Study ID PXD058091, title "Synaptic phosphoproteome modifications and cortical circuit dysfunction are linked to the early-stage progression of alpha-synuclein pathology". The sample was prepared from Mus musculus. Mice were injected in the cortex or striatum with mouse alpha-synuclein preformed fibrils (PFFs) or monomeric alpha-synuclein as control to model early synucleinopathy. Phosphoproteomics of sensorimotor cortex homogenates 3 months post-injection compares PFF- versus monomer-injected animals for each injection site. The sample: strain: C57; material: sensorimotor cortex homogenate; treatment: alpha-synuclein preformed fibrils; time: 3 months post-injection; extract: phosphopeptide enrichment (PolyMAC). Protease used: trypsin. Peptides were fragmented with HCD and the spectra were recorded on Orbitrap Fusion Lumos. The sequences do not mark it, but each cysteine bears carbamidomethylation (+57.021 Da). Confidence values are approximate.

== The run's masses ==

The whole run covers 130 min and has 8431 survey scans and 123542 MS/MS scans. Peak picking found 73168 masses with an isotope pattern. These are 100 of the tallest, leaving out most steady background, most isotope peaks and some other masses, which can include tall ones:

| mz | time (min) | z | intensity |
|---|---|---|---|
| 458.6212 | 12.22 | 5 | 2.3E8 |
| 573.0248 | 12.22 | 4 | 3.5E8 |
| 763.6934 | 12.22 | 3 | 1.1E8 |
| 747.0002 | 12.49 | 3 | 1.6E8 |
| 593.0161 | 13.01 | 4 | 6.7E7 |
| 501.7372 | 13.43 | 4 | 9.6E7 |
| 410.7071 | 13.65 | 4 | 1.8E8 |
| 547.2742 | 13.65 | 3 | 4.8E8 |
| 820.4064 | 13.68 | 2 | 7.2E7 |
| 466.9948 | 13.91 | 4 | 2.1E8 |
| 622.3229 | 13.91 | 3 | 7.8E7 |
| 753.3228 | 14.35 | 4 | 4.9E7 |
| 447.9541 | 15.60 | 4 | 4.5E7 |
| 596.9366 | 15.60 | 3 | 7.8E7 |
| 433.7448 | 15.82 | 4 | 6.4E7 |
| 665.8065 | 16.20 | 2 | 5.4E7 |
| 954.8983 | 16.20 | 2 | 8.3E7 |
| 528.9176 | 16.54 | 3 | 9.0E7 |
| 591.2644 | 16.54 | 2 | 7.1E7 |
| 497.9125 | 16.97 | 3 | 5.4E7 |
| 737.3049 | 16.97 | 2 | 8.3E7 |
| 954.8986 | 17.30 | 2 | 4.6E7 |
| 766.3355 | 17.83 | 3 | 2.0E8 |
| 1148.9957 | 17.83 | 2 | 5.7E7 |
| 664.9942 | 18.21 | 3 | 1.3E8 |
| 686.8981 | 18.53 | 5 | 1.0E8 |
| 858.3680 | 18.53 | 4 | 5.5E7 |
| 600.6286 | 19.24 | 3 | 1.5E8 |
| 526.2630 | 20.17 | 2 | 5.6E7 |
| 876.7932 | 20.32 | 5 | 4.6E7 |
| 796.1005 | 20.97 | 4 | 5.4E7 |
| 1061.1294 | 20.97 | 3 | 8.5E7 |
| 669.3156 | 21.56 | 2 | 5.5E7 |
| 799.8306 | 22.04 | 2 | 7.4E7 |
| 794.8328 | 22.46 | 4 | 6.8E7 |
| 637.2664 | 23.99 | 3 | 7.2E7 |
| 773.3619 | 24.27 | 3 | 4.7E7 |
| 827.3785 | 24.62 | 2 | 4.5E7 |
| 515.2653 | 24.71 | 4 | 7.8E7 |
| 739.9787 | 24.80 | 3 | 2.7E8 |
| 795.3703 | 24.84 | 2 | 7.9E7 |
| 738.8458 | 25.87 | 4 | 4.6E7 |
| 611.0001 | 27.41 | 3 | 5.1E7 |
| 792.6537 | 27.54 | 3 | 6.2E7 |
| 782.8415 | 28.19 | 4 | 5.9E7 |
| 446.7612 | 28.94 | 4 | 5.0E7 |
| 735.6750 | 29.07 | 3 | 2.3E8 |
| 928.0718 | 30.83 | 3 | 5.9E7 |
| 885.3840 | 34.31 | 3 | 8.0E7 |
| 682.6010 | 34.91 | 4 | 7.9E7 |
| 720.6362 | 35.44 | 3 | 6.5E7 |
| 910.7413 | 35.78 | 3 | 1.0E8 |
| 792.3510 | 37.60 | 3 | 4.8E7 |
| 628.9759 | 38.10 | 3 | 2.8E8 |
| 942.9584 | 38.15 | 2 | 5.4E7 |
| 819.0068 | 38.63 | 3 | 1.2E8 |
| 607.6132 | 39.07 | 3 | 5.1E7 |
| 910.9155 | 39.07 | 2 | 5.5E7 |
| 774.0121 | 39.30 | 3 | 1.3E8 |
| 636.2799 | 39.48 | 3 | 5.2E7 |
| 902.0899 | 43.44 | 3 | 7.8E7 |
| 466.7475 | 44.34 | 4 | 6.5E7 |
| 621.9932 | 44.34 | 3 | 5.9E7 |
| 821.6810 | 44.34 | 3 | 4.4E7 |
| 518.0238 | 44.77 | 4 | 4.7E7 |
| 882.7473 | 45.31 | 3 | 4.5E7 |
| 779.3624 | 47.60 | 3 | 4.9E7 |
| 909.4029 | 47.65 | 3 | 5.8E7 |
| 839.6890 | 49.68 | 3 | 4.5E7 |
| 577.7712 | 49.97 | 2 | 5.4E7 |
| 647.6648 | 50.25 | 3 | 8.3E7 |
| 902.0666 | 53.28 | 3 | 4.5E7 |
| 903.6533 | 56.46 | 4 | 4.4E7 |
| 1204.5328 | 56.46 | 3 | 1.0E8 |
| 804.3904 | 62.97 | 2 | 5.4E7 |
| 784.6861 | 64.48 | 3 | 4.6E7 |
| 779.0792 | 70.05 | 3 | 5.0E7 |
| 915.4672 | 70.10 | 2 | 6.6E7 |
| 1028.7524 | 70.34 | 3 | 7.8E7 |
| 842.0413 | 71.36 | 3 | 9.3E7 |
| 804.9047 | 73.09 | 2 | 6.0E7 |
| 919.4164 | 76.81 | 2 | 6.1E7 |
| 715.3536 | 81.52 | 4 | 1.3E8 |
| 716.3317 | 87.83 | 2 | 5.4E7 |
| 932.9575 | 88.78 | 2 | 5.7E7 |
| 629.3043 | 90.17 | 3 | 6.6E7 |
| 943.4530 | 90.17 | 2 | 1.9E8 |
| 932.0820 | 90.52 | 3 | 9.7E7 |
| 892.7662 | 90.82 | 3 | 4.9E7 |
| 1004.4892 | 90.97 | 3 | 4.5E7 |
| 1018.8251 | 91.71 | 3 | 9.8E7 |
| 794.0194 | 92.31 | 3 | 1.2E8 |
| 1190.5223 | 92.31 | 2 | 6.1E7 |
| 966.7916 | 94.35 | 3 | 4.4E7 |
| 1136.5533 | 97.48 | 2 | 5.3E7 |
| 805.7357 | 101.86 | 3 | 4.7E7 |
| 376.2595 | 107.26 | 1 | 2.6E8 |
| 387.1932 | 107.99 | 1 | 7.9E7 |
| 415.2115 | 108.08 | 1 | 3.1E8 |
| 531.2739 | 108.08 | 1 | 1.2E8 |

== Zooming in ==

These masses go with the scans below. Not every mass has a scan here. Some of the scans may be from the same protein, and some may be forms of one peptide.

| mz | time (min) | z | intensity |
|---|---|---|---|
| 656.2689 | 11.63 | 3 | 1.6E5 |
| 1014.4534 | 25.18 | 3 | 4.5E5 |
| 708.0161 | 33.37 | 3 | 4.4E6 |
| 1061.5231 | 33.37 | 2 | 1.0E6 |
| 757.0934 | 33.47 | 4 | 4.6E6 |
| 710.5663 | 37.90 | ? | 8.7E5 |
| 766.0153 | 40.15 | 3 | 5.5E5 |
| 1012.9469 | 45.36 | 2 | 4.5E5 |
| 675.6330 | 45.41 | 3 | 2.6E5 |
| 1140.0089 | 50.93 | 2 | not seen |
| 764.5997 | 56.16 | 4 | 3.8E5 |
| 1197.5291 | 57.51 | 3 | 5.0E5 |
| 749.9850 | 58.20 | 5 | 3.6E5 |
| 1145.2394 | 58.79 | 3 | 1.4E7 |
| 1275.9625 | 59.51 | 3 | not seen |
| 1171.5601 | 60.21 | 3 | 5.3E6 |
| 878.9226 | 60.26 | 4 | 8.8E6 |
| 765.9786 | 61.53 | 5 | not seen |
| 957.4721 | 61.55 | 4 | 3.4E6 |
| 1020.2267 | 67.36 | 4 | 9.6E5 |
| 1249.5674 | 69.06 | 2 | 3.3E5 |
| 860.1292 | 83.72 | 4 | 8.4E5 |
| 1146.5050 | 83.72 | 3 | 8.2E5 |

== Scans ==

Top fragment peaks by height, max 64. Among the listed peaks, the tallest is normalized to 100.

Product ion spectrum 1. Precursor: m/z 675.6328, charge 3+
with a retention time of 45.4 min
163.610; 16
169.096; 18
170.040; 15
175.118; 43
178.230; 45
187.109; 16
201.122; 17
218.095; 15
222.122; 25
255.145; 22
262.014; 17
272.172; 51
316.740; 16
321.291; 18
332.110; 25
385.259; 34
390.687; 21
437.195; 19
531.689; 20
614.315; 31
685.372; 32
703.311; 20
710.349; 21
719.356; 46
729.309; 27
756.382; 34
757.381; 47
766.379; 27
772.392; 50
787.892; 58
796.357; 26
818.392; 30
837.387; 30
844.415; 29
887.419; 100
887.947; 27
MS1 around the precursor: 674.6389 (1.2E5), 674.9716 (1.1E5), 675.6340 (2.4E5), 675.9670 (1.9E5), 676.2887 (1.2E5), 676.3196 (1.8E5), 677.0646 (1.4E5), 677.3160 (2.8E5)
Peaks accounted for: 887.419 -> y8 | 272.172 -> y2 | 772.392 -> y7 | 175.118 -> y1 | 385.259 -> y3 | 685.372 -> y6 | 614.315 -> y5 | 729.309 -> b7-H3PO4 | 332.110 -> internal-TDD | 255.145 -> y2-NH3 | 187.109 -> a2
Plausible peptides:
1. (ac)-ATDDKSS(ph)PTLDSANDLPR 60%
2. (ac)-ATDDKS(ph)SPTLDSANDLPR 20%
3. (ac)-AT(ph)DDKSSPTLDSANDLPR 5%
Protein: 1-phosphatidylinositol 3-phosphate 5-kinase (Pikfyve, Q9Z1T6)

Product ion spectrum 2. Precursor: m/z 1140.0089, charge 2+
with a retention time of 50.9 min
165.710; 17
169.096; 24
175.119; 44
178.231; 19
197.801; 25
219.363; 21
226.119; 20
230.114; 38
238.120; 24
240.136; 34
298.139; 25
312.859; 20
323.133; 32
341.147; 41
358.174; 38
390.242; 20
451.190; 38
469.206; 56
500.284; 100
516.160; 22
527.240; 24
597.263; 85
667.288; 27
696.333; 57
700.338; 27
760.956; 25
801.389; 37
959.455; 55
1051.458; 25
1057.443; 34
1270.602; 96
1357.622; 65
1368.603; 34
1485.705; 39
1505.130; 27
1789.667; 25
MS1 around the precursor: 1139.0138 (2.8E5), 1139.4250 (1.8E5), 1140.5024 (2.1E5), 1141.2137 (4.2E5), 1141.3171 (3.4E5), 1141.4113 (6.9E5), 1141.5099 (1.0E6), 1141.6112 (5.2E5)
Peaks accounted for: 500.284 -> y4 | 1270.602 -> y12-H3PO4 | 597.263 -> b5 | 696.333 -> b6 | 469.206 -> b4 | 959.455 -> y9-H3PO4 | 175.119 -> y1 | 341.147 -> b3 | 1485.705 -> y14-H3PO4 | 230.114 -> internal-QT | 451.190 -> b4-H2O | 358.174 -> internal-QTQ | 801.389 -> y7-H3PO4 | 1057.443 -> y9 | 1368.603 -> y12 | 323.133 -> b3-H2O | 667.288 -> y5
Plausible peptides:
1. (pyro)-QQTQQVQSPVDSATMS(ph)PVER 99%
Protein: RAS protein activator like 2 (Rasal2, E9PW37)

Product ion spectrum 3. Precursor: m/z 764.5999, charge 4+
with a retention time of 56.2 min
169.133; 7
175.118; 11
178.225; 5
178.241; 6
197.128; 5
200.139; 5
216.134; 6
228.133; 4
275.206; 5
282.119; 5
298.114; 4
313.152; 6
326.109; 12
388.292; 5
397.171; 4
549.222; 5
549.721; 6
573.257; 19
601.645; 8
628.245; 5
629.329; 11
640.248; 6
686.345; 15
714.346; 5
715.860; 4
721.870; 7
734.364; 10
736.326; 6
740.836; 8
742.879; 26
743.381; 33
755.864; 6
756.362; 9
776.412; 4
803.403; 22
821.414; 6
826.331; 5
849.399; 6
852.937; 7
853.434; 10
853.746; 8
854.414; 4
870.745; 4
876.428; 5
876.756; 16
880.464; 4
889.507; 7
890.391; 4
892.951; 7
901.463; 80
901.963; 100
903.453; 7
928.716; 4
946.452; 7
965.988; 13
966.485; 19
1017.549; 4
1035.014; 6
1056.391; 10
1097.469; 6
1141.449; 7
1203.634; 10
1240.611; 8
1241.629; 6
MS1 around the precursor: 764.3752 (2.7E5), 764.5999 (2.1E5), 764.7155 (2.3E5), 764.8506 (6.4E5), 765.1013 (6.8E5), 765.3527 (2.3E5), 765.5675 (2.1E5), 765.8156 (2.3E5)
Peaks accounted for: 901.963 -> y15^2+ isotope | 901.463 -> y15^2+ | 803.403 -> y13^2+ | 966.485 -> y16^2+ isotope | 686.345 -> y11^2+ | 965.988 -> y16^2+ | 629.329 -> y10^2+ | 175.118 -> y1 | 853.434 -> y14^2+ isotope | 1240.611 -> y10-NH3 | 721.870 -> y12^2+ | 852.937 -> y14^2+ | 892.951 -> y15-NH3^2+ | 313.152 -> b3-H3PO4 | 298.114 -> b5^2+ | 890.391 -> b8-H3PO4
Plausible peptides:
1. N(deam)S(ph)KSPTEYHEPVYANPFCRPVTPQR 85%
Protein: Palmdelphin (Palmd, Q9JHU2)

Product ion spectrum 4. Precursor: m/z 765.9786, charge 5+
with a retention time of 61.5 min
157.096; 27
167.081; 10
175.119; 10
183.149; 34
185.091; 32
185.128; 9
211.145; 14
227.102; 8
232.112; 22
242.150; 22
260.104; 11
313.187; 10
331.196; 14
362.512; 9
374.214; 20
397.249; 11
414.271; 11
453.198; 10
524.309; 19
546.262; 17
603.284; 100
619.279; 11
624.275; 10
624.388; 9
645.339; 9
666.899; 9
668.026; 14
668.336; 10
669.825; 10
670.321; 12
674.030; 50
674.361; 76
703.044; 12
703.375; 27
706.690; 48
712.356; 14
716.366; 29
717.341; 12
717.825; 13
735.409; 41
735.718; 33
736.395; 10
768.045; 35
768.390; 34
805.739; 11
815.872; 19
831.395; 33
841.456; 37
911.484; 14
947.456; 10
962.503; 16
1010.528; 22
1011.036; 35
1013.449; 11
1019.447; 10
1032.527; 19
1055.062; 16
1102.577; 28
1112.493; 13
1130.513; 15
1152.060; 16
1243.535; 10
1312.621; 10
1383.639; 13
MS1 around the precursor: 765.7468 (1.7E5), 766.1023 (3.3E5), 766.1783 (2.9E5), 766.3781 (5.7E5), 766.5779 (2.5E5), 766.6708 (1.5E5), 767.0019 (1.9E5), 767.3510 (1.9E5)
Peaks accounted for: 706.690 -> y20^3+ | 735.409 -> y14^2+ | 841.456 -> y16^2+ | 768.045 -> y22^3+ | 1011.036 -> y20-H3PO4^2+ isotope | 1102.577 -> y22-H3PO4^2+ | 1010.528 -> y20-H3PO4^2+ | 1032.527 -> b10-H3PO4 | 524.309 -> y10^2+ | 1130.513 -> b10 | 911.484 -> y18-H2O^2+ | 1112.493 -> b10-H2O | 414.271 -> b4 | 397.249 -> b4-NH3 | 805.739 -> y23^3+ | 175.119 -> y1 | 453.198 -> internal-PPEE | 666.899 -> y13^2+ | 185.128 -> b2 | 624.388 -> y5
Plausible peptides:
1. IAKTPS(ph)PPEEPSPLPSPT(ph)ASPN(deam)HTLAPASPAPVRPR 90%
Protein: Amphiphysin (Amph, Q7TQF7)

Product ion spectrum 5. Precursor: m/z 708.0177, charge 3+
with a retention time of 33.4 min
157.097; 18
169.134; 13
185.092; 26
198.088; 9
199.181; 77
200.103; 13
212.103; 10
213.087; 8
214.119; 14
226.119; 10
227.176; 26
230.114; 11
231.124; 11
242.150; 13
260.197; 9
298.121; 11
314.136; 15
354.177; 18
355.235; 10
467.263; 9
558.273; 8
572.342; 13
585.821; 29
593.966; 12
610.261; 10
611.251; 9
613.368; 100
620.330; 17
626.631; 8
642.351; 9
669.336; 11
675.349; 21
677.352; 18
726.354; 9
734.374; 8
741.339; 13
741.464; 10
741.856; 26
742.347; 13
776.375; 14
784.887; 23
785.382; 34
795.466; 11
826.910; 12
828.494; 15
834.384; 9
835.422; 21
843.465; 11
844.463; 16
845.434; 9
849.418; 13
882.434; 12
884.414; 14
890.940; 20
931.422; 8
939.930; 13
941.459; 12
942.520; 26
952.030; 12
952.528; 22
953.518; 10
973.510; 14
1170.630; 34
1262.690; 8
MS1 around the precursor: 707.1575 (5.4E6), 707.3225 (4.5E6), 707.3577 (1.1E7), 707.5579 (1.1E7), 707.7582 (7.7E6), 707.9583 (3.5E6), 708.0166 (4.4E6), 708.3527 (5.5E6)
Peaks accounted for: 613.368 -> y5 | 199.181 -> a2 | 1170.630 -> y10 | 585.821 -> y10^2+ | 227.176 -> b2 | 835.422 -> y15-H3PO4^2+ | 354.177 -> internal-PQQ | 677.352 -> y12-H3PO4^2+ | 620.330 -> y11-H3PO4^2+ | 828.494 -> y7 | 884.414 -> y15^2+ | 939.930 -> y16-NH3^2+ | 242.150 -> internal-LQ | 230.114 -> internal-QT | 212.103 -> internal-QT-H2O | 741.464 -> y6 | 226.119 -> internal-PQ | 355.235 -> b3 | 467.263 -> internal-PQQI | 260.197 -> y2 | 558.273 -> internal-PMNSK | 734.374 -> y13-H3PO4^2+
Plausible peptides:
1. LLQTTNNS(ph)PMNSKPQQIK 99%
Protein: GTP-binding protein 1 (Gtpbp1, O08582)

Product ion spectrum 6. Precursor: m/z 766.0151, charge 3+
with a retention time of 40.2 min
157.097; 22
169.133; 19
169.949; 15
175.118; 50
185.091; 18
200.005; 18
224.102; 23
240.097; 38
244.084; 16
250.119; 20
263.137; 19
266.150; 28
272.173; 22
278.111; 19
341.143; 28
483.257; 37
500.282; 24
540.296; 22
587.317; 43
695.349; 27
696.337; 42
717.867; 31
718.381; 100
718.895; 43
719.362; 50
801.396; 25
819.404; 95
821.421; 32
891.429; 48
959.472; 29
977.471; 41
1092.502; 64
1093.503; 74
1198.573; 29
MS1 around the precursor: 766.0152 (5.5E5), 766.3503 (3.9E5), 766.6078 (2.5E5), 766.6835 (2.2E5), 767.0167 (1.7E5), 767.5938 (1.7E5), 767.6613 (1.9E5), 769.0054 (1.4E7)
Peaks accounted for: 819.404 -> y7 | 1093.503 -> y10 isotope | 1092.502 -> y10 | 175.118 -> y1 | 587.317 -> y5 | 696.337 -> b6-NH3 | 977.471 -> y9 | 240.097 -> b2-NH3 | 483.257 -> y4-NH3 | 959.472 -> y9-H2O | 341.143 -> b3-NH3 | 695.349 -> b6-H2O | 801.396 -> y7-H2O | 500.282 -> y4 | 157.097 -> internal-SP-CO | 185.091 -> internal-SP
Plausible peptides:
1. QQTQQVQS(ph)PVDSATMSPVER 90%
Protein: RAS protein activator like 2 (Rasal2, E9PW37)

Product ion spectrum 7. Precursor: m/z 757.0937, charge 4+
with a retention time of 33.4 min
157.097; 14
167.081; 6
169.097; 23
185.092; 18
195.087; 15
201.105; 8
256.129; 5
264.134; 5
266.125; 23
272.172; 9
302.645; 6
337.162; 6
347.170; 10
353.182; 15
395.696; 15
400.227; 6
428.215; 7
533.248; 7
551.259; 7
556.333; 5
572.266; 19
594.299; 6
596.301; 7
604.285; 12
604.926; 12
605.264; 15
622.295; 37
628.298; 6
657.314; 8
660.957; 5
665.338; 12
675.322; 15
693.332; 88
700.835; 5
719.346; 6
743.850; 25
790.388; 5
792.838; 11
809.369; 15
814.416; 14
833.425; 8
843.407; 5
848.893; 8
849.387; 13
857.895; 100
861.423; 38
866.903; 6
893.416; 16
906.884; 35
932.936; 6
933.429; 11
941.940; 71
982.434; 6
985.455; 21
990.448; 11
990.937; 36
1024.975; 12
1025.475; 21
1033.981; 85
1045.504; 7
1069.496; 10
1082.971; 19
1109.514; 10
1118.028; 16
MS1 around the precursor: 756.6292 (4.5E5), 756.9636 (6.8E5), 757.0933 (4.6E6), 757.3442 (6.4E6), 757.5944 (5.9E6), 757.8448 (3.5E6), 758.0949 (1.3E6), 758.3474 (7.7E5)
Peaks accounted for: 857.895 -> y15-H3PO4^2+ | 693.332 -> b8 | 1033.981 -> y19-H3PO4^2+ | 941.940 -> y17-H3PO4^2+ | 861.423 -> b10 | 622.295 -> b7 | 990.937 -> y17^2+ | 906.884 -> y15^2+ | 743.850 -> y13-H3PO4^2+ | 169.097 -> internal-AP | 266.125 -> b3 | 985.455 -> y18-H3PO4^2+ | 1082.971 -> y19^2+ | 185.092 -> internal-PS | 1118.028 -> y21-H3PO4^2+ | 893.416 -> y16-H3PO4^2+ | 395.696 -> b9^2+ | 675.322 -> b8-H2O | 605.264 -> y15^3+ isotope | 809.369 -> y14-H3PO4^2+ | 195.087 -> b2 | 353.182 -> internal-PAPS | 814.416 -> y6 | 157.097 -> internal-PS-CO | 604.926 -> y15^3+ | 604.285 -> b7-H2O | 665.338 -> a8 | 792.838 -> y13^2+ | 347.170 -> b8^2+ | 1069.496 -> y20-H3PO4^2+ | 272.172 -> y2 | 657.314 -> y11-NH3^2+ | 833.425 -> a10 | 1045.504 -> b12 | 428.215 -> internal-PSTAA | 551.259 -> b6 | 533.248 -> b6-H2O | 400.227 -> y3 | 302.645 -> b7-H2O^2+ | 167.081 -> internal-PS-H2O | 594.299 -> a7 | 556.333 -> y4 | 256.129 -> internal-APS | 843.407 -> b10-H2O | 660.957 -> y17^3+ | 790.388 -> b9
Plausible peptides:
1. GHAPSTAAPAPSPAPMS(ph)SSVQSDEERQPR 30%
2. GHAPSTAAPAPSPAPMSSS(ph)VQSDEERQPR 25%
3. GHAPSTAAPAPSPAPMSS(ph)SVQSDEERQPR 25%
4. GHAPSTAAPAPSPAPMSSSVQS(ph)DEERQPR 15%
Protein: Transmembrane protein 163 (Tmem163, Q8C996)

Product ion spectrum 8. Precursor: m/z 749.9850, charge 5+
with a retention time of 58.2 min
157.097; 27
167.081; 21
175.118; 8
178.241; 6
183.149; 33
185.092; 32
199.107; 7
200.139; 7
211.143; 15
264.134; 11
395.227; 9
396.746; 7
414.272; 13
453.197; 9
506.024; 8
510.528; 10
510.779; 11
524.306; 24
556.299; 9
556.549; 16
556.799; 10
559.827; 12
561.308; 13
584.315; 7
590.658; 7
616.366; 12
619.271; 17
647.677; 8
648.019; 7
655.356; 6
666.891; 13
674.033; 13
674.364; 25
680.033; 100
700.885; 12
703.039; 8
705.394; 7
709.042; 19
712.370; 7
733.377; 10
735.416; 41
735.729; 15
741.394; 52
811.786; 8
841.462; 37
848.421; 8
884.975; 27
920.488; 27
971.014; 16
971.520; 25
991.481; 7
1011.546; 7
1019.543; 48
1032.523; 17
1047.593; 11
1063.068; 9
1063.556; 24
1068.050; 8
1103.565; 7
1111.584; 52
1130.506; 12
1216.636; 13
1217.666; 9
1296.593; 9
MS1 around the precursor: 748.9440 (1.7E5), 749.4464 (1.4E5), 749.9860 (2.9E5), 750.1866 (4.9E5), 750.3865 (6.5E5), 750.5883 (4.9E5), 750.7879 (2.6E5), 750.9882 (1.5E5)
Compared with scan 4, this peptide measures about 79.97 Da lighter. Shared peaks include that scan's b4, y1, y10^2+, y13^2+, y14^2+ and y16^2+.
Peaks accounted for: 735.416 -> y14^2+ | 841.462 -> y16^2+ | 920.488 -> y18^2+ | 884.975 -> y17^2+ | 524.306 -> y10^2+ | 1032.523 -> b10-H2O | 414.272 -> b4 | 1216.636 -> b12-H2O | 561.308 -> y16^3+ | 666.891 -> y13^2+ | 1130.506 -> b22-NH3^2+ | 559.827 -> y11^2+ | 616.366 -> y12^2+ | 1047.593 -> y10 | 395.227 -> internal-PSPL | 453.197 -> internal-PPEE | 175.118 -> y1 | 396.746 -> y7^2+
Plausible peptides:
1. IAKTPSPPEEPSPLPSPT(ph)ASPN(deam)HTLAPASPAPVRPR 75%
2. IAKTPS(ph)PPEEPSPLPSPTASPNHTLAPASPAPVRPR via the M+1 peak 10%
Protein: Amphiphysin (Amph, Q7TQF7)

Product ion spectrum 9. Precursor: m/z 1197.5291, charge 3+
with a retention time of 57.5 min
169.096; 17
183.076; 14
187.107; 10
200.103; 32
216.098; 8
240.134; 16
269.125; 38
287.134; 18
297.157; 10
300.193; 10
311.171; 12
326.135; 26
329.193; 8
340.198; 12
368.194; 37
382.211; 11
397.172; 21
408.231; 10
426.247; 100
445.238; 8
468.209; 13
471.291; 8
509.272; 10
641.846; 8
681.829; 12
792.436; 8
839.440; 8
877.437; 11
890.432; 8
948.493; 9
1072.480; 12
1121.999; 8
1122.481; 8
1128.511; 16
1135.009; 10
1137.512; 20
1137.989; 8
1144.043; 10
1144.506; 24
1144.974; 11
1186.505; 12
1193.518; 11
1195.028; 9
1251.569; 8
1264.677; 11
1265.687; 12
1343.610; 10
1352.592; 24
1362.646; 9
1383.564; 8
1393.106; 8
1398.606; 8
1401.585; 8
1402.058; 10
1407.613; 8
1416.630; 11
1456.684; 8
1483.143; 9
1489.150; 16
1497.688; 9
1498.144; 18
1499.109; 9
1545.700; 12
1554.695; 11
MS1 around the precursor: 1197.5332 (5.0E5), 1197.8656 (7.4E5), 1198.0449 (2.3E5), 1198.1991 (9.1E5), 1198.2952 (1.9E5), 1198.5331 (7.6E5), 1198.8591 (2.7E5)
Peaks accounted for: 426.247 -> y4 | 269.125 -> b3-H2O | 368.194 -> b4-H2O | 200.103 -> b2 | 287.134 -> b3 | 183.076 -> b2-NH3 | 1265.687 -> y13-H3PO4 isotope | 1072.480 -> y21-H3PO4^2+ | 681.829 -> y13^2+ | 1264.677 -> y13-H3PO4 | 877.437 -> b8 | 300.193 -> internal-SVL | 1362.646 -> y13 | 792.436 -> y8-H3PO4 | 329.193 -> y3
Plausible peptides:
1. AQSVLYQSDLDESESCTAEDGATSRPLSS(ph)PPGR 75%
2. AQSVLYQSDLDESESCTAEDGATSRPLS(ph)SPPGR 10%
Protein: Adhesion G protein-coupled receptor L1 (Adgrl1, Q80TR1)

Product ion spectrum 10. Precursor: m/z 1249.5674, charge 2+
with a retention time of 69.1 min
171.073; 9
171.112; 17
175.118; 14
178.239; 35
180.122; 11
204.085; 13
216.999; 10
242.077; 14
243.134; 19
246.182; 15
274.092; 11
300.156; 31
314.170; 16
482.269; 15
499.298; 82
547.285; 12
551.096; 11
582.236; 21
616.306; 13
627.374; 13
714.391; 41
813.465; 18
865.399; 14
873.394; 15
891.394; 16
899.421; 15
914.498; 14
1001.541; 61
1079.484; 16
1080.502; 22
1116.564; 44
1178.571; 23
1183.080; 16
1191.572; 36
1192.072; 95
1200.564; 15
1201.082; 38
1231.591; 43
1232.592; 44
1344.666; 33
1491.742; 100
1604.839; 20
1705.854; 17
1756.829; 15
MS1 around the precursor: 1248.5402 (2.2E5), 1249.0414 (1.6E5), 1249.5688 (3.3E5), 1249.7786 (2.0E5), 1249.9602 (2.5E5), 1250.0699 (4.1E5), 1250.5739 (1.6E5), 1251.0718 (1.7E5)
Peaks accounted for: 1491.742 -> y13 | 499.298 -> y4 | 1001.541 -> y9 | 1116.564 -> y10 | 1232.592 -> y11 isotope | 1231.591 -> y11 | 714.391 -> y6 | 1344.666 -> y12 | 1604.839 -> y14 | 813.465 -> y7 | 1705.854 -> y15 | 482.269 -> y4-NH3 | 1200.564 -> precursor-H3PO4^2+ | 175.118 -> y1 | 914.498 -> y8 | 616.306 -> y11^2+
Plausible peptides:
1. KYSS(ph)CSTIFLDDSTVSQPNLR 30%
2. KYS(ph)SCSTIFLDDSTVSQPNLR 30%
3. KYSSCS(ph)TIFLDDSTVSQPNLR 20%
4. KY(ph)SSCSTIFLDDSTVSQPNLR 10%
Protein: Cyclin-Y-like protein 1 (Ccnyl1, D3YUJ3)

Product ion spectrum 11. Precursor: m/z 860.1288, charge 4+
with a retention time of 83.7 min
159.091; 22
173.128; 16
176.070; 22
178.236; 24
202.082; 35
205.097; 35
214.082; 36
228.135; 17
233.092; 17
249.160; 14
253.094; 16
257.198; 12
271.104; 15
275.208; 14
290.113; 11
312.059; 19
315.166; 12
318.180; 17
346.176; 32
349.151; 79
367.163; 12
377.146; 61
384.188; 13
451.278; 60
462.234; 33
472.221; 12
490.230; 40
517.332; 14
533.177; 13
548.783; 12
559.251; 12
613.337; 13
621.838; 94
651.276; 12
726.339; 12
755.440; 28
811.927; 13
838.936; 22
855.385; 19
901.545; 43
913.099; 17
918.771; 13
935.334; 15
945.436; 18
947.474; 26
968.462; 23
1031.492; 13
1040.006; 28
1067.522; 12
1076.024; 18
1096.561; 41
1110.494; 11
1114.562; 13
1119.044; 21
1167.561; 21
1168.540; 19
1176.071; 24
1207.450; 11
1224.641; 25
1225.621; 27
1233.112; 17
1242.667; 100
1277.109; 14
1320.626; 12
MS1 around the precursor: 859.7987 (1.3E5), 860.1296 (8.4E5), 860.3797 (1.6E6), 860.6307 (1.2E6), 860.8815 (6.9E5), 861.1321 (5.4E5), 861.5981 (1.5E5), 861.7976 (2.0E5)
Peaks accounted for: 1242.667 -> y10 | 621.838 -> y10^2+ | 377.146 -> b4-H3PO4 | 451.278 -> y7^2+ | 901.545 -> y7 | 490.230 -> b5-H3PO4 | 214.082 -> b3-H3PO4 | 202.082 -> internal-NS | 1040.006 -> y17-H3PO4^2+ | 1176.071 -> y20-H3PO4^2+ | 838.936 -> y14-H3PO4^2+ | 159.091 -> imm(W) | 1119.044 -> y19-H3PO4^2+ | 312.059 -> b3 | 228.135 -> internal-LN | 275.208 -> y2 | 517.332 -> y4 | 533.177 -> internal-HS(ph)LD | 726.339 -> y17^3+ | 257.198 -> y2-H2O | 315.166 -> internal-LNS
Plausible peptides:
1. SGS(ph)YLNSSINSAWSEHS(ph)LDPEDIRDELKK 35%
2. S(ph)GSYLNSSINSAWSEHS(ph)LDPEDIRDELKK 35%
3. SGS(ph)YLNSSINSAWS(ph)EHSLDPEDIRDELKK 5%
4. S(ph)GSYLNSSINSAWS(ph)EHSLDPEDIRDELKK 5%
Protein: Metabotropic glycine receptor (Gpr158, Q8C419)

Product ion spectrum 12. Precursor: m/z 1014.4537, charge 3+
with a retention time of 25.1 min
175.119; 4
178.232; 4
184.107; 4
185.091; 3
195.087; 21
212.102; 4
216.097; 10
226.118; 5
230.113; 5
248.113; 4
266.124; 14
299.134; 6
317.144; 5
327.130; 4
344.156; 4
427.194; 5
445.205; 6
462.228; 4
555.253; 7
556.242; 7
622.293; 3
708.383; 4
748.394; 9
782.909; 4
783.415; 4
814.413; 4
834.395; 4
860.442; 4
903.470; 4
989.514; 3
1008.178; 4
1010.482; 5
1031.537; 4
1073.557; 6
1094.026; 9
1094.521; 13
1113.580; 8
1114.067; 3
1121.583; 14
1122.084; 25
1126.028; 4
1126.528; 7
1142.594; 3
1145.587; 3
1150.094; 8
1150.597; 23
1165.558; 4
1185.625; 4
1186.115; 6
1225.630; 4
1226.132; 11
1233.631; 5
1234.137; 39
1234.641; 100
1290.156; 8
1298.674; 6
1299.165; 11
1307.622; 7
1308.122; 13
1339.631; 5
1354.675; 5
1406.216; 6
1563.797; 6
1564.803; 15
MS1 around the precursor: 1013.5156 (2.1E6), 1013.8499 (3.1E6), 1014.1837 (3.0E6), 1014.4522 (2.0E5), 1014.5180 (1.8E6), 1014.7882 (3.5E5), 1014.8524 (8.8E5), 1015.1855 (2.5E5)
Peaks accounted for: 195.087 -> b2 | 266.124 -> b3 | 1126.528 -> y9-H3PO4 | 1339.631 -> y26-H3PO4^2+ | 248.113 -> b3-H2O | 175.119 -> y1 | 1126.028 -> y21-H3PO4^2+ | 814.413 -> y6 | 622.293 -> b7
Plausible peptides:
1. GHAPSTAAPAPSPAPM(ox)SSSVQS(ph)DEERQPR 35%
2. GHAPSTAAPAPS(ph)PAPM(ox)SSSVQSDEERQPR 15%
3. GHAPSTAAPAPSPAPM(ox)S(ph)SSVQSDEERQPR 15%
4. GHAPSTAAPAPSPAPM(ox)SS(ph)SVQSDEERQPR 15%
Protein: Transmembrane protein 163 (Tmem163, Q8C996), if the peptide is right

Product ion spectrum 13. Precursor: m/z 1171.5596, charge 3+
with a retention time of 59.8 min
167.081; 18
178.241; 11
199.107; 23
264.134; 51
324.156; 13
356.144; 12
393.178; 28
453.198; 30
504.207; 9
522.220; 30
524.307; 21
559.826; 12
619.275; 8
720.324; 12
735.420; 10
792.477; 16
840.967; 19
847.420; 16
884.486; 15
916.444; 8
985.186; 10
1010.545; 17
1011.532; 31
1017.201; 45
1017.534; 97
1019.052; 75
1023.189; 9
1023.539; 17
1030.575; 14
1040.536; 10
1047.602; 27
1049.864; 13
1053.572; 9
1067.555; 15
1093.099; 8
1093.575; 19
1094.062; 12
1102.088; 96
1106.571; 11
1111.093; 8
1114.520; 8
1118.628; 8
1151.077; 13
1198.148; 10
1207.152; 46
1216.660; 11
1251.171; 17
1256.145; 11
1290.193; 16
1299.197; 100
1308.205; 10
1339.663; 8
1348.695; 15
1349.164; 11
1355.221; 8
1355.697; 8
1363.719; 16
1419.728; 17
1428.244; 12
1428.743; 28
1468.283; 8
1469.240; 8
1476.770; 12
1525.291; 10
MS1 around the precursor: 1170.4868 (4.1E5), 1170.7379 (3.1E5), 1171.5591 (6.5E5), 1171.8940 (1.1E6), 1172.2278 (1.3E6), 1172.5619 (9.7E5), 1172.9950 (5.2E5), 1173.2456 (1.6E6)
Peaks accounted for: 1299.197 -> y26-H3PO4^2+ | 1102.088 -> y22-H3PO4^2+ | 1019.052 -> y20^2+ | 1207.152 -> y24-H3PO4^2+ | 453.198 -> internal-PPEE | 1428.743 -> y28-H3PO4^2+ isotope | 1047.602 -> y10 | 199.107 -> b2 | 524.307 -> y10^2+ | 840.967 -> y16^2+ | 1010.545 -> y20-NH3^2+ | 792.477 -> y7 | 1363.719 -> y27-H3PO4^2+ | 884.486 -> y17^2+ | 1030.575 -> y10-NH3 | 1151.077 -> y22^2+ | 324.156 -> internal-PPE | 1049.864 -> y30^3+ | 356.144 -> internal-PEE | 720.324 -> b7-H3PO4 | 1428.244 -> y28-H3PO4^2+ | 559.826 -> y11^2+ | 1476.770 -> y29-H3PO4^2+ | 1256.145 -> y24^2+ | 1525.291 -> y30-H3PO4^2+ | 735.420 -> y14^2+ | 1053.572 -> y21-H3PO4^2+ | 1339.663 -> y26-NH3^2+
Plausible peptides:
1. TPS(ph)PPEEPSPLPS(ph)PTASPNHTLAPASPAPVRPR 90%
2. T(ph)PSPPEEPSPLPS(ph)PTASPNHTLAPASPAPVRPR 5%
Protein: Amphiphysin (Amph, Q7TQF7)

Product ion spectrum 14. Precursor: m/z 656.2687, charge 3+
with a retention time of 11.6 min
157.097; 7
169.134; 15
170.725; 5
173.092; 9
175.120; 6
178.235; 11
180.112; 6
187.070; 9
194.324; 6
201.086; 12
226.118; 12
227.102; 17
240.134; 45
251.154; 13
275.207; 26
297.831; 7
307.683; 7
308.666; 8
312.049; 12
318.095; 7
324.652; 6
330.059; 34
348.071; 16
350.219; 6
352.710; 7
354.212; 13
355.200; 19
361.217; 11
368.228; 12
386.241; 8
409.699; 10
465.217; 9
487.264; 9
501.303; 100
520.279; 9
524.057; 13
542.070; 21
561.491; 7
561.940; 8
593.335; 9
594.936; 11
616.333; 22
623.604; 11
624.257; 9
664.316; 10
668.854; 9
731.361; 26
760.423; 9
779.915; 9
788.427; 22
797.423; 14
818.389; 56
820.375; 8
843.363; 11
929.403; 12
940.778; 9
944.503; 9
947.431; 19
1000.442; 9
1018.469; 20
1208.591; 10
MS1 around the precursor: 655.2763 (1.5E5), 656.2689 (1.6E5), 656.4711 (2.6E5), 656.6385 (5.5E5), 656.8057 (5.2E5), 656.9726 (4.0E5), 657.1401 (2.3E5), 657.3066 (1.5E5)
Peaks accounted for: -
Plausible peptides: unknown

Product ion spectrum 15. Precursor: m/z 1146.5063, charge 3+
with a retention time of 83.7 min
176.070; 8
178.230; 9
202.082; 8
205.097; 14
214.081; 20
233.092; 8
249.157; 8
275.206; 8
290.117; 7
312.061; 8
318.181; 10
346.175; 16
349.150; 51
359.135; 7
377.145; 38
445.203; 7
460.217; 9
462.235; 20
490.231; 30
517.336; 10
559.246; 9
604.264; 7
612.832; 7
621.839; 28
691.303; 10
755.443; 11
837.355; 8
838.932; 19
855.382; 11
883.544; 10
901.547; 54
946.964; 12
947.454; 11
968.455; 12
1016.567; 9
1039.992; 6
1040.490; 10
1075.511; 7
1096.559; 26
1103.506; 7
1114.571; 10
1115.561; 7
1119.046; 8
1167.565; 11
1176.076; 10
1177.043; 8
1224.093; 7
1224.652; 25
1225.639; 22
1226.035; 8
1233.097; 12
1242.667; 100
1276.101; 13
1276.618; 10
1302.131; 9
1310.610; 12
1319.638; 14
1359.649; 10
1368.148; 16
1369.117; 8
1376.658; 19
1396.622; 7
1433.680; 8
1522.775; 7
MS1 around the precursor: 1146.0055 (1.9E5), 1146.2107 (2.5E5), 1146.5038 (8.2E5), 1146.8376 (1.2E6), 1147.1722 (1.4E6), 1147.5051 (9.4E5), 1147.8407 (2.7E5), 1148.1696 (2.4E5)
Peaks accounted for: 1242.667 -> y10 | 901.547 -> y7 | 377.145 -> b4-H3PO4 | 490.231 -> b5-H3PO4 | 621.839 -> y10^2+ | 1224.652 -> y10-H2O | 1225.639 -> y10-NH3 | 214.081 -> b3-H3PO4 | 1376.658 -> y24-H3PO4^2+ | 838.932 -> y14-H3PO4^2+ | 1319.638 -> y23-H3PO4^2+ | 1276.101 -> y22-H3PO4^2+ | 946.964 -> y16-H3PO4^2+ | 1176.076 -> y20-H3PO4^2+ | 1359.649 -> y23-H2O^2+ | 1040.490 -> y17-H3PO4^2+ isotope | 883.544 -> y7-H2O | 691.303 -> b7-H3PO4 | 517.336 -> y4 | 1016.567 -> y8 | 1119.046 -> y19-H3PO4^2+ | 312.061 -> b3 | 202.082 -> internal-NS | 275.206 -> y2 | 1075.511 -> y18-H3PO4^2+ | 604.264 -> b6-H3PO4 | 612.832 -> y10-H2O^2+ | 1039.992 -> y17-H3PO4^2+
Plausible peptides:
1. SGS(ph)YLNSSINSAWSEHS(ph)LDPEDIRDELKK 60%
2. S(ph)GSYLNSSINSAWSEHS(ph)LDPEDIRDELKK 30%
Protein: Metabotropic glycine receptor (Gpr158, Q8C419)

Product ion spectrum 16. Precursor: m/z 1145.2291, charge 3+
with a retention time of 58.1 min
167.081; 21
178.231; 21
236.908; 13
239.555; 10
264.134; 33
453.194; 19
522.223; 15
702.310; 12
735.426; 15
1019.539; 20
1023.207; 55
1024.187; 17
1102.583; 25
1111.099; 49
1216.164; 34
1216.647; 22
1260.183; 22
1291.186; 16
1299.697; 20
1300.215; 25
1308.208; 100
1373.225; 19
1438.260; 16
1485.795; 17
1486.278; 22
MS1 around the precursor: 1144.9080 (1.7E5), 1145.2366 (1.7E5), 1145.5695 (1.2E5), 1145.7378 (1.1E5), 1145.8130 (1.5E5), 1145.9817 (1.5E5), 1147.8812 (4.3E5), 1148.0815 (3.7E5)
Peaks accounted for: 1308.208 -> y26^2+ | 1023.207 -> y30^3+ | 1111.099 -> y22^2+ | 1216.164 -> y24^2+ | 1102.583 -> y22-NH3^2+ | 1299.697 -> y26-NH3^2+ | 1485.795 -> y29^2+ | 735.426 -> y14^2+
Plausible peptides:
1. T(ph)PSPPEEPSPLPSPTASPNHTLAPASPAPVRPR via the M+1 peak 30%
2. TPS(ph)PPEEPSPLPSPTASPNHTLAPASPAPVRPR via the M+1 peak 25%
Protein: Amphiphysin (Amph, Q7TQF7), if the peptide is right

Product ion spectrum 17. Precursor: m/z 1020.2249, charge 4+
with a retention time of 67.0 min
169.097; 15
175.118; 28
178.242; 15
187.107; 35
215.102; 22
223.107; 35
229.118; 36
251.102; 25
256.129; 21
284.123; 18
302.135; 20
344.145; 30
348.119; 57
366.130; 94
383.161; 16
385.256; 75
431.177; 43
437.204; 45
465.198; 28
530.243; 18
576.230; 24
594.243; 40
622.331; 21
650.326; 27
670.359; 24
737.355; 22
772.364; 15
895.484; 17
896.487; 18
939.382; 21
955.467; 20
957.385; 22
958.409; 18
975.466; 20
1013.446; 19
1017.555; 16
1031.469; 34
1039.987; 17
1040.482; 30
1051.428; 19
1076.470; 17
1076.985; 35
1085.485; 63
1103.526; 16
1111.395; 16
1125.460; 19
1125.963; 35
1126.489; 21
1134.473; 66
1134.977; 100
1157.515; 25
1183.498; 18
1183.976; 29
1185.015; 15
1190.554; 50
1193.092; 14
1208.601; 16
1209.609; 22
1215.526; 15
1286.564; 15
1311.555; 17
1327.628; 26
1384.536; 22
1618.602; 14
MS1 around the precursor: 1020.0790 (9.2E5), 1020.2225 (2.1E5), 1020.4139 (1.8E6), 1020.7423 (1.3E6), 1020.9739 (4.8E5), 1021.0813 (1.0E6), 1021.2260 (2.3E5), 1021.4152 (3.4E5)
Peaks accounted for: 1190.554 -> y10 | 175.118 -> y1 | 1327.628 -> y11 | 302.135 -> b3 | 975.466 -> y8 | 284.123 -> b3-H2O | 1103.526 -> y9
Plausible peptides:
1. ATEGLY(ph)QANHKSIDKTEVCPWEIHSQSLLEDENR 50%
2. ATEGLYQANHKS(ph)IDKTEVCPWEIHSQSLLEDENR 5%
Protein: Metabotropic glycine receptor (Gpr158, Q8C419), if the peptide is right

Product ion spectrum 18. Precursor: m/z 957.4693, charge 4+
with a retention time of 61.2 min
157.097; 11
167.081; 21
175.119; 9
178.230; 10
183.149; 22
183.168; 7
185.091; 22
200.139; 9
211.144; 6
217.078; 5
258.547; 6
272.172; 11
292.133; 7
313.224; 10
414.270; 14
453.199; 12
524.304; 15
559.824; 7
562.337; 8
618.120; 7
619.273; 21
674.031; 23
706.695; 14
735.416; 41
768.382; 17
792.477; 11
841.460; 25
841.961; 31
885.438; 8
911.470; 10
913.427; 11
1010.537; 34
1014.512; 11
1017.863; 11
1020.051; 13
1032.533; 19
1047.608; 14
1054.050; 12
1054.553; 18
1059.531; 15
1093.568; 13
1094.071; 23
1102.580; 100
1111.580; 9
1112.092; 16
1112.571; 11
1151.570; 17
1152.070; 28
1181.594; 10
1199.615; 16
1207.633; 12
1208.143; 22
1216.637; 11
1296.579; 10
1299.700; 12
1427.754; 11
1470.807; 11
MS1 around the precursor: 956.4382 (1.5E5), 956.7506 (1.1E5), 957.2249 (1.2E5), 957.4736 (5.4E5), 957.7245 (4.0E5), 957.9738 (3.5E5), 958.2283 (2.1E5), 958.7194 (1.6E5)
Peaks accounted for: 1102.580 -> y22-H3PO4^2+ | 735.416 -> y14^2+ | 1010.537 -> y20-H2O^2+ | 841.961 -> y16^2+ isotope | 1152.070 -> y22^2+ isotope | 841.460 -> y16^2+ | 185.091 -> internal-PS | 183.149 -> internal-PL-CO | 167.081 -> internal-PS-H2O | 1032.533 -> b10-H2O | 1054.553 -> y21-H3PO4^2+ isotope | 1151.570 -> y22^2+ | 524.304 -> y10^2+ | 414.270 -> b4 | 1047.608 -> y10 | 1054.050 -> y21-H3PO4^2+ | 453.199 -> internal-PPEE | 272.172 -> y2 | 157.097 -> internal-PS-CO | 313.224 -> b3 | 1296.579 -> b12-H2O | 175.119 -> y1 | 200.139 -> internal-AK | 559.824 -> y11^2+ | 211.144 -> internal-PL
Plausible peptides:
1. IAKTPSPPEEPS(ph)PLPS(ph)PTASPN(deam)HTLAPASPAPVRPR via the M+1 peak 90%
Protein: Amphiphysin (Amph, Q7TQF7)

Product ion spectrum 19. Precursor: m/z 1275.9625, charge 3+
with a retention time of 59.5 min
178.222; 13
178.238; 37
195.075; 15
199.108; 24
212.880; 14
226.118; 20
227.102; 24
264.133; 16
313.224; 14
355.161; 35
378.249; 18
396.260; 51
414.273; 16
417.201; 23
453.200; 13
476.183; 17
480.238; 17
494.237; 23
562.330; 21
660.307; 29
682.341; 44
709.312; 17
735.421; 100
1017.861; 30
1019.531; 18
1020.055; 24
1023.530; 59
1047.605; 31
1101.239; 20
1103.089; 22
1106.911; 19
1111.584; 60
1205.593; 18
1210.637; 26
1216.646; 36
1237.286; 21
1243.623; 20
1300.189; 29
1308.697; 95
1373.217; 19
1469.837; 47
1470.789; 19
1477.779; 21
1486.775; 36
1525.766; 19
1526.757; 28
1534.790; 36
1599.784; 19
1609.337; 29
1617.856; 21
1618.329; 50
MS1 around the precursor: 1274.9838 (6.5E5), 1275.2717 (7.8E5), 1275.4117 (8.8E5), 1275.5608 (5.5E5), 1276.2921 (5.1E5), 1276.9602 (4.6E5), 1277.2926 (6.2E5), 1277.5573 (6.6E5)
Peaks accounted for: 735.421 -> y14^2+ | 1111.584 -> y22^2+ | 396.260 -> b4-H3PO4 | 1469.837 -> y14 | 1216.646 -> y24^2+ | 1047.605 -> y10 | 660.307 -> b6-H2O | 494.237 -> b4 | 1103.089 -> y22-NH3^2+ | 1525.766 -> y30-H3PO4^2+ | 1019.531 -> y20^2+ | 313.224 -> b3 | 453.200 -> internal-PPEE
Plausible peptides:
1. IAKT(ph)PSPPEEPS(ph)PLPSPTASPN(deam)HTLAPASPAPVRPR 60%
Protein: Amphiphysin (Amph, Q7TQF7), if the peptide is right

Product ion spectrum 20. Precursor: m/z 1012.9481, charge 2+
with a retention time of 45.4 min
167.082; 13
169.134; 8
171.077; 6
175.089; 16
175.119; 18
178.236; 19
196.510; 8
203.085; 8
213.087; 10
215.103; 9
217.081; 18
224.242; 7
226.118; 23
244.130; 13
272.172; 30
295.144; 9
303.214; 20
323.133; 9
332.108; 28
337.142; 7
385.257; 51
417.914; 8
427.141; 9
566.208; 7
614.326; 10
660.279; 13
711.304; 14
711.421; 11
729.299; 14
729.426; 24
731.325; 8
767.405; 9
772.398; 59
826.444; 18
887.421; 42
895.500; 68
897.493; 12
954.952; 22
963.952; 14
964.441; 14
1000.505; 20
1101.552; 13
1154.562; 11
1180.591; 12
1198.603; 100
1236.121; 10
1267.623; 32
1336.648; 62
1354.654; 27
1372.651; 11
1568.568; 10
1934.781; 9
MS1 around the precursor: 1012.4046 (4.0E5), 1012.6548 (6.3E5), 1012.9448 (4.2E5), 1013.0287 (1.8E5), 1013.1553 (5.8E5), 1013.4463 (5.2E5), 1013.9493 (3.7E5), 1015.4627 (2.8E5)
Peaks accounted for: 1198.603 -> y11 | 772.398 -> y7 | 385.257 -> y3 | 887.421 -> y8 | 1267.623 -> y12-H3PO4 | 272.172 -> y2 | 332.108 -> internal-TDD | 1354.654 -> y13-H3PO4 | 1000.505 -> y9 | 217.081 -> internal-TD | 175.119 -> y1 | 963.952 -> precursor-H3PO4^2+ | 729.299 -> b7-H3PO4 | 244.130 -> internal-DK | 1101.552 -> y10 | 660.279 -> b6 | 1180.591 -> y11-H2O | 614.326 -> y5 | 215.103 -> b2 | 427.141 -> b4-H2O
Plausible peptides:
1. (ac)-ATDDKSS(ph)PTLDSANDLPR 99%
Protein: 1-phosphatidylinositol 3-phosphate 5-kinase (Pikfyve, Q9Z1T6)

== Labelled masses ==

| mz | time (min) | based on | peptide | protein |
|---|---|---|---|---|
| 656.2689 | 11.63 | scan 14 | no label | - |
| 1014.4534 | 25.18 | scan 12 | GHAPSTAAPAPSPAPM(ox)SSSVQS(ph)DEERQPR (only a guess) | Tmem163, if the peptide is right |
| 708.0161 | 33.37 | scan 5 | LLQTTNNS(ph)PMNSKPQQIK | Gtpbp1 |
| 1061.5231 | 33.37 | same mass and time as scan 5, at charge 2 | LLQTTNNS(ph)PMNSKPQQIK | Gtpbp1 |
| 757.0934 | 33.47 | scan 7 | GHAPSTAAPAPSPAPMS(ph)SSVQSDEERQPR (site uncertain) | Tmem163 |
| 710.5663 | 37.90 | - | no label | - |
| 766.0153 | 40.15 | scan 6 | QQTQQVQS(ph)PVDSATMSPVER | Rasal2 |
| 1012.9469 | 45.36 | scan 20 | (ac)-ATDDKSS(ph)PTLDSANDLPR | Pikfyve |
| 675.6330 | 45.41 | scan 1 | (ac)-ATDDKSS(ph)PTLDSANDLPR (site uncertain) | Pikfyve |
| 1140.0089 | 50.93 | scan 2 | (pyro)-QQTQQVQSPVDSATMS(ph)PVER | Rasal2 |
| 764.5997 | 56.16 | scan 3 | N(deam)S(ph)KSPTEYHEPVYANPFCRPVTPQR | Palmd |
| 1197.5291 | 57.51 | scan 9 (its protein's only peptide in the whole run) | AQSVLYQSDLDESESCTAEDGATSRPLSS(ph)PPGR (site uncertain) | Adgrl1 (rests on one peptide) |
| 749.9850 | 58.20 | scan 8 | IAKTPSPPEEPSPLPSPT(ph)ASPN(deam)HTLAPASPAPVRPR (modification uncertain) | Amph |
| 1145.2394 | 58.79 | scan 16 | T(ph)PSPPEEPSPLPSPTASPNHTLAPASPAPVRPR via the M+1 peak (only a guess) | Amph, if the peptide is right |
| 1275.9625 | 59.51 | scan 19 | IAKT(ph)PSPPEEPS(ph)PLPSPTASPN(deam)HTLAPASPAPVRPR (uncertain) | Amph, if the peptide is right |
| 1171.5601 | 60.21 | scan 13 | TPS(ph)PPEEPSPLPS(ph)PTASPNHTLAPASPAPVRPR (site uncertain) | Amph |
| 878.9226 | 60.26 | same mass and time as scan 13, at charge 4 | TPS(ph)PPEEPSPLPS(ph)PTASPNHTLAPASPAPVRPR (site uncertain) | Amph |
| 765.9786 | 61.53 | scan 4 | IAKTPS(ph)PPEEPSPLPSPT(ph)ASPN(deam)HTLAPASPAPVRPR | Amph |
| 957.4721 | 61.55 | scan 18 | IAKTPSPPEEPS(ph)PLPS(ph)PTASPN(deam)HTLAPASPAPVRPR via the M+1 peak | Amph |
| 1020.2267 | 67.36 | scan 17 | ATEGLY(ph)QANHKSIDKTEVCPWEIHSQSLLEDENR (only a guess) | Gpr158, if the peptide is right |
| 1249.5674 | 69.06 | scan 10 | KYSS(ph)CSTIFLDDSTVSQPNLR (site uncertain) | Ccnyl1 |
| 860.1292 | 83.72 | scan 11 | SGS(ph)YLNSSINSAWSEHS(ph)LDPEDIRDELKK (site uncertain) | Gpr158 |
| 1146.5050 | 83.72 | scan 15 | SGS(ph)YLNSSINSAWSEHS(ph)LDPEDIRDELKK (site uncertain) | Gpr158 |

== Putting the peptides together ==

- Scans 4, 8, 13 and 18: 2 peptides of Amphiphysin (Amph, Q7TQF7). These scans cover residues 257-292 of its 686 residues. Scans 16 and 19 may belong here too.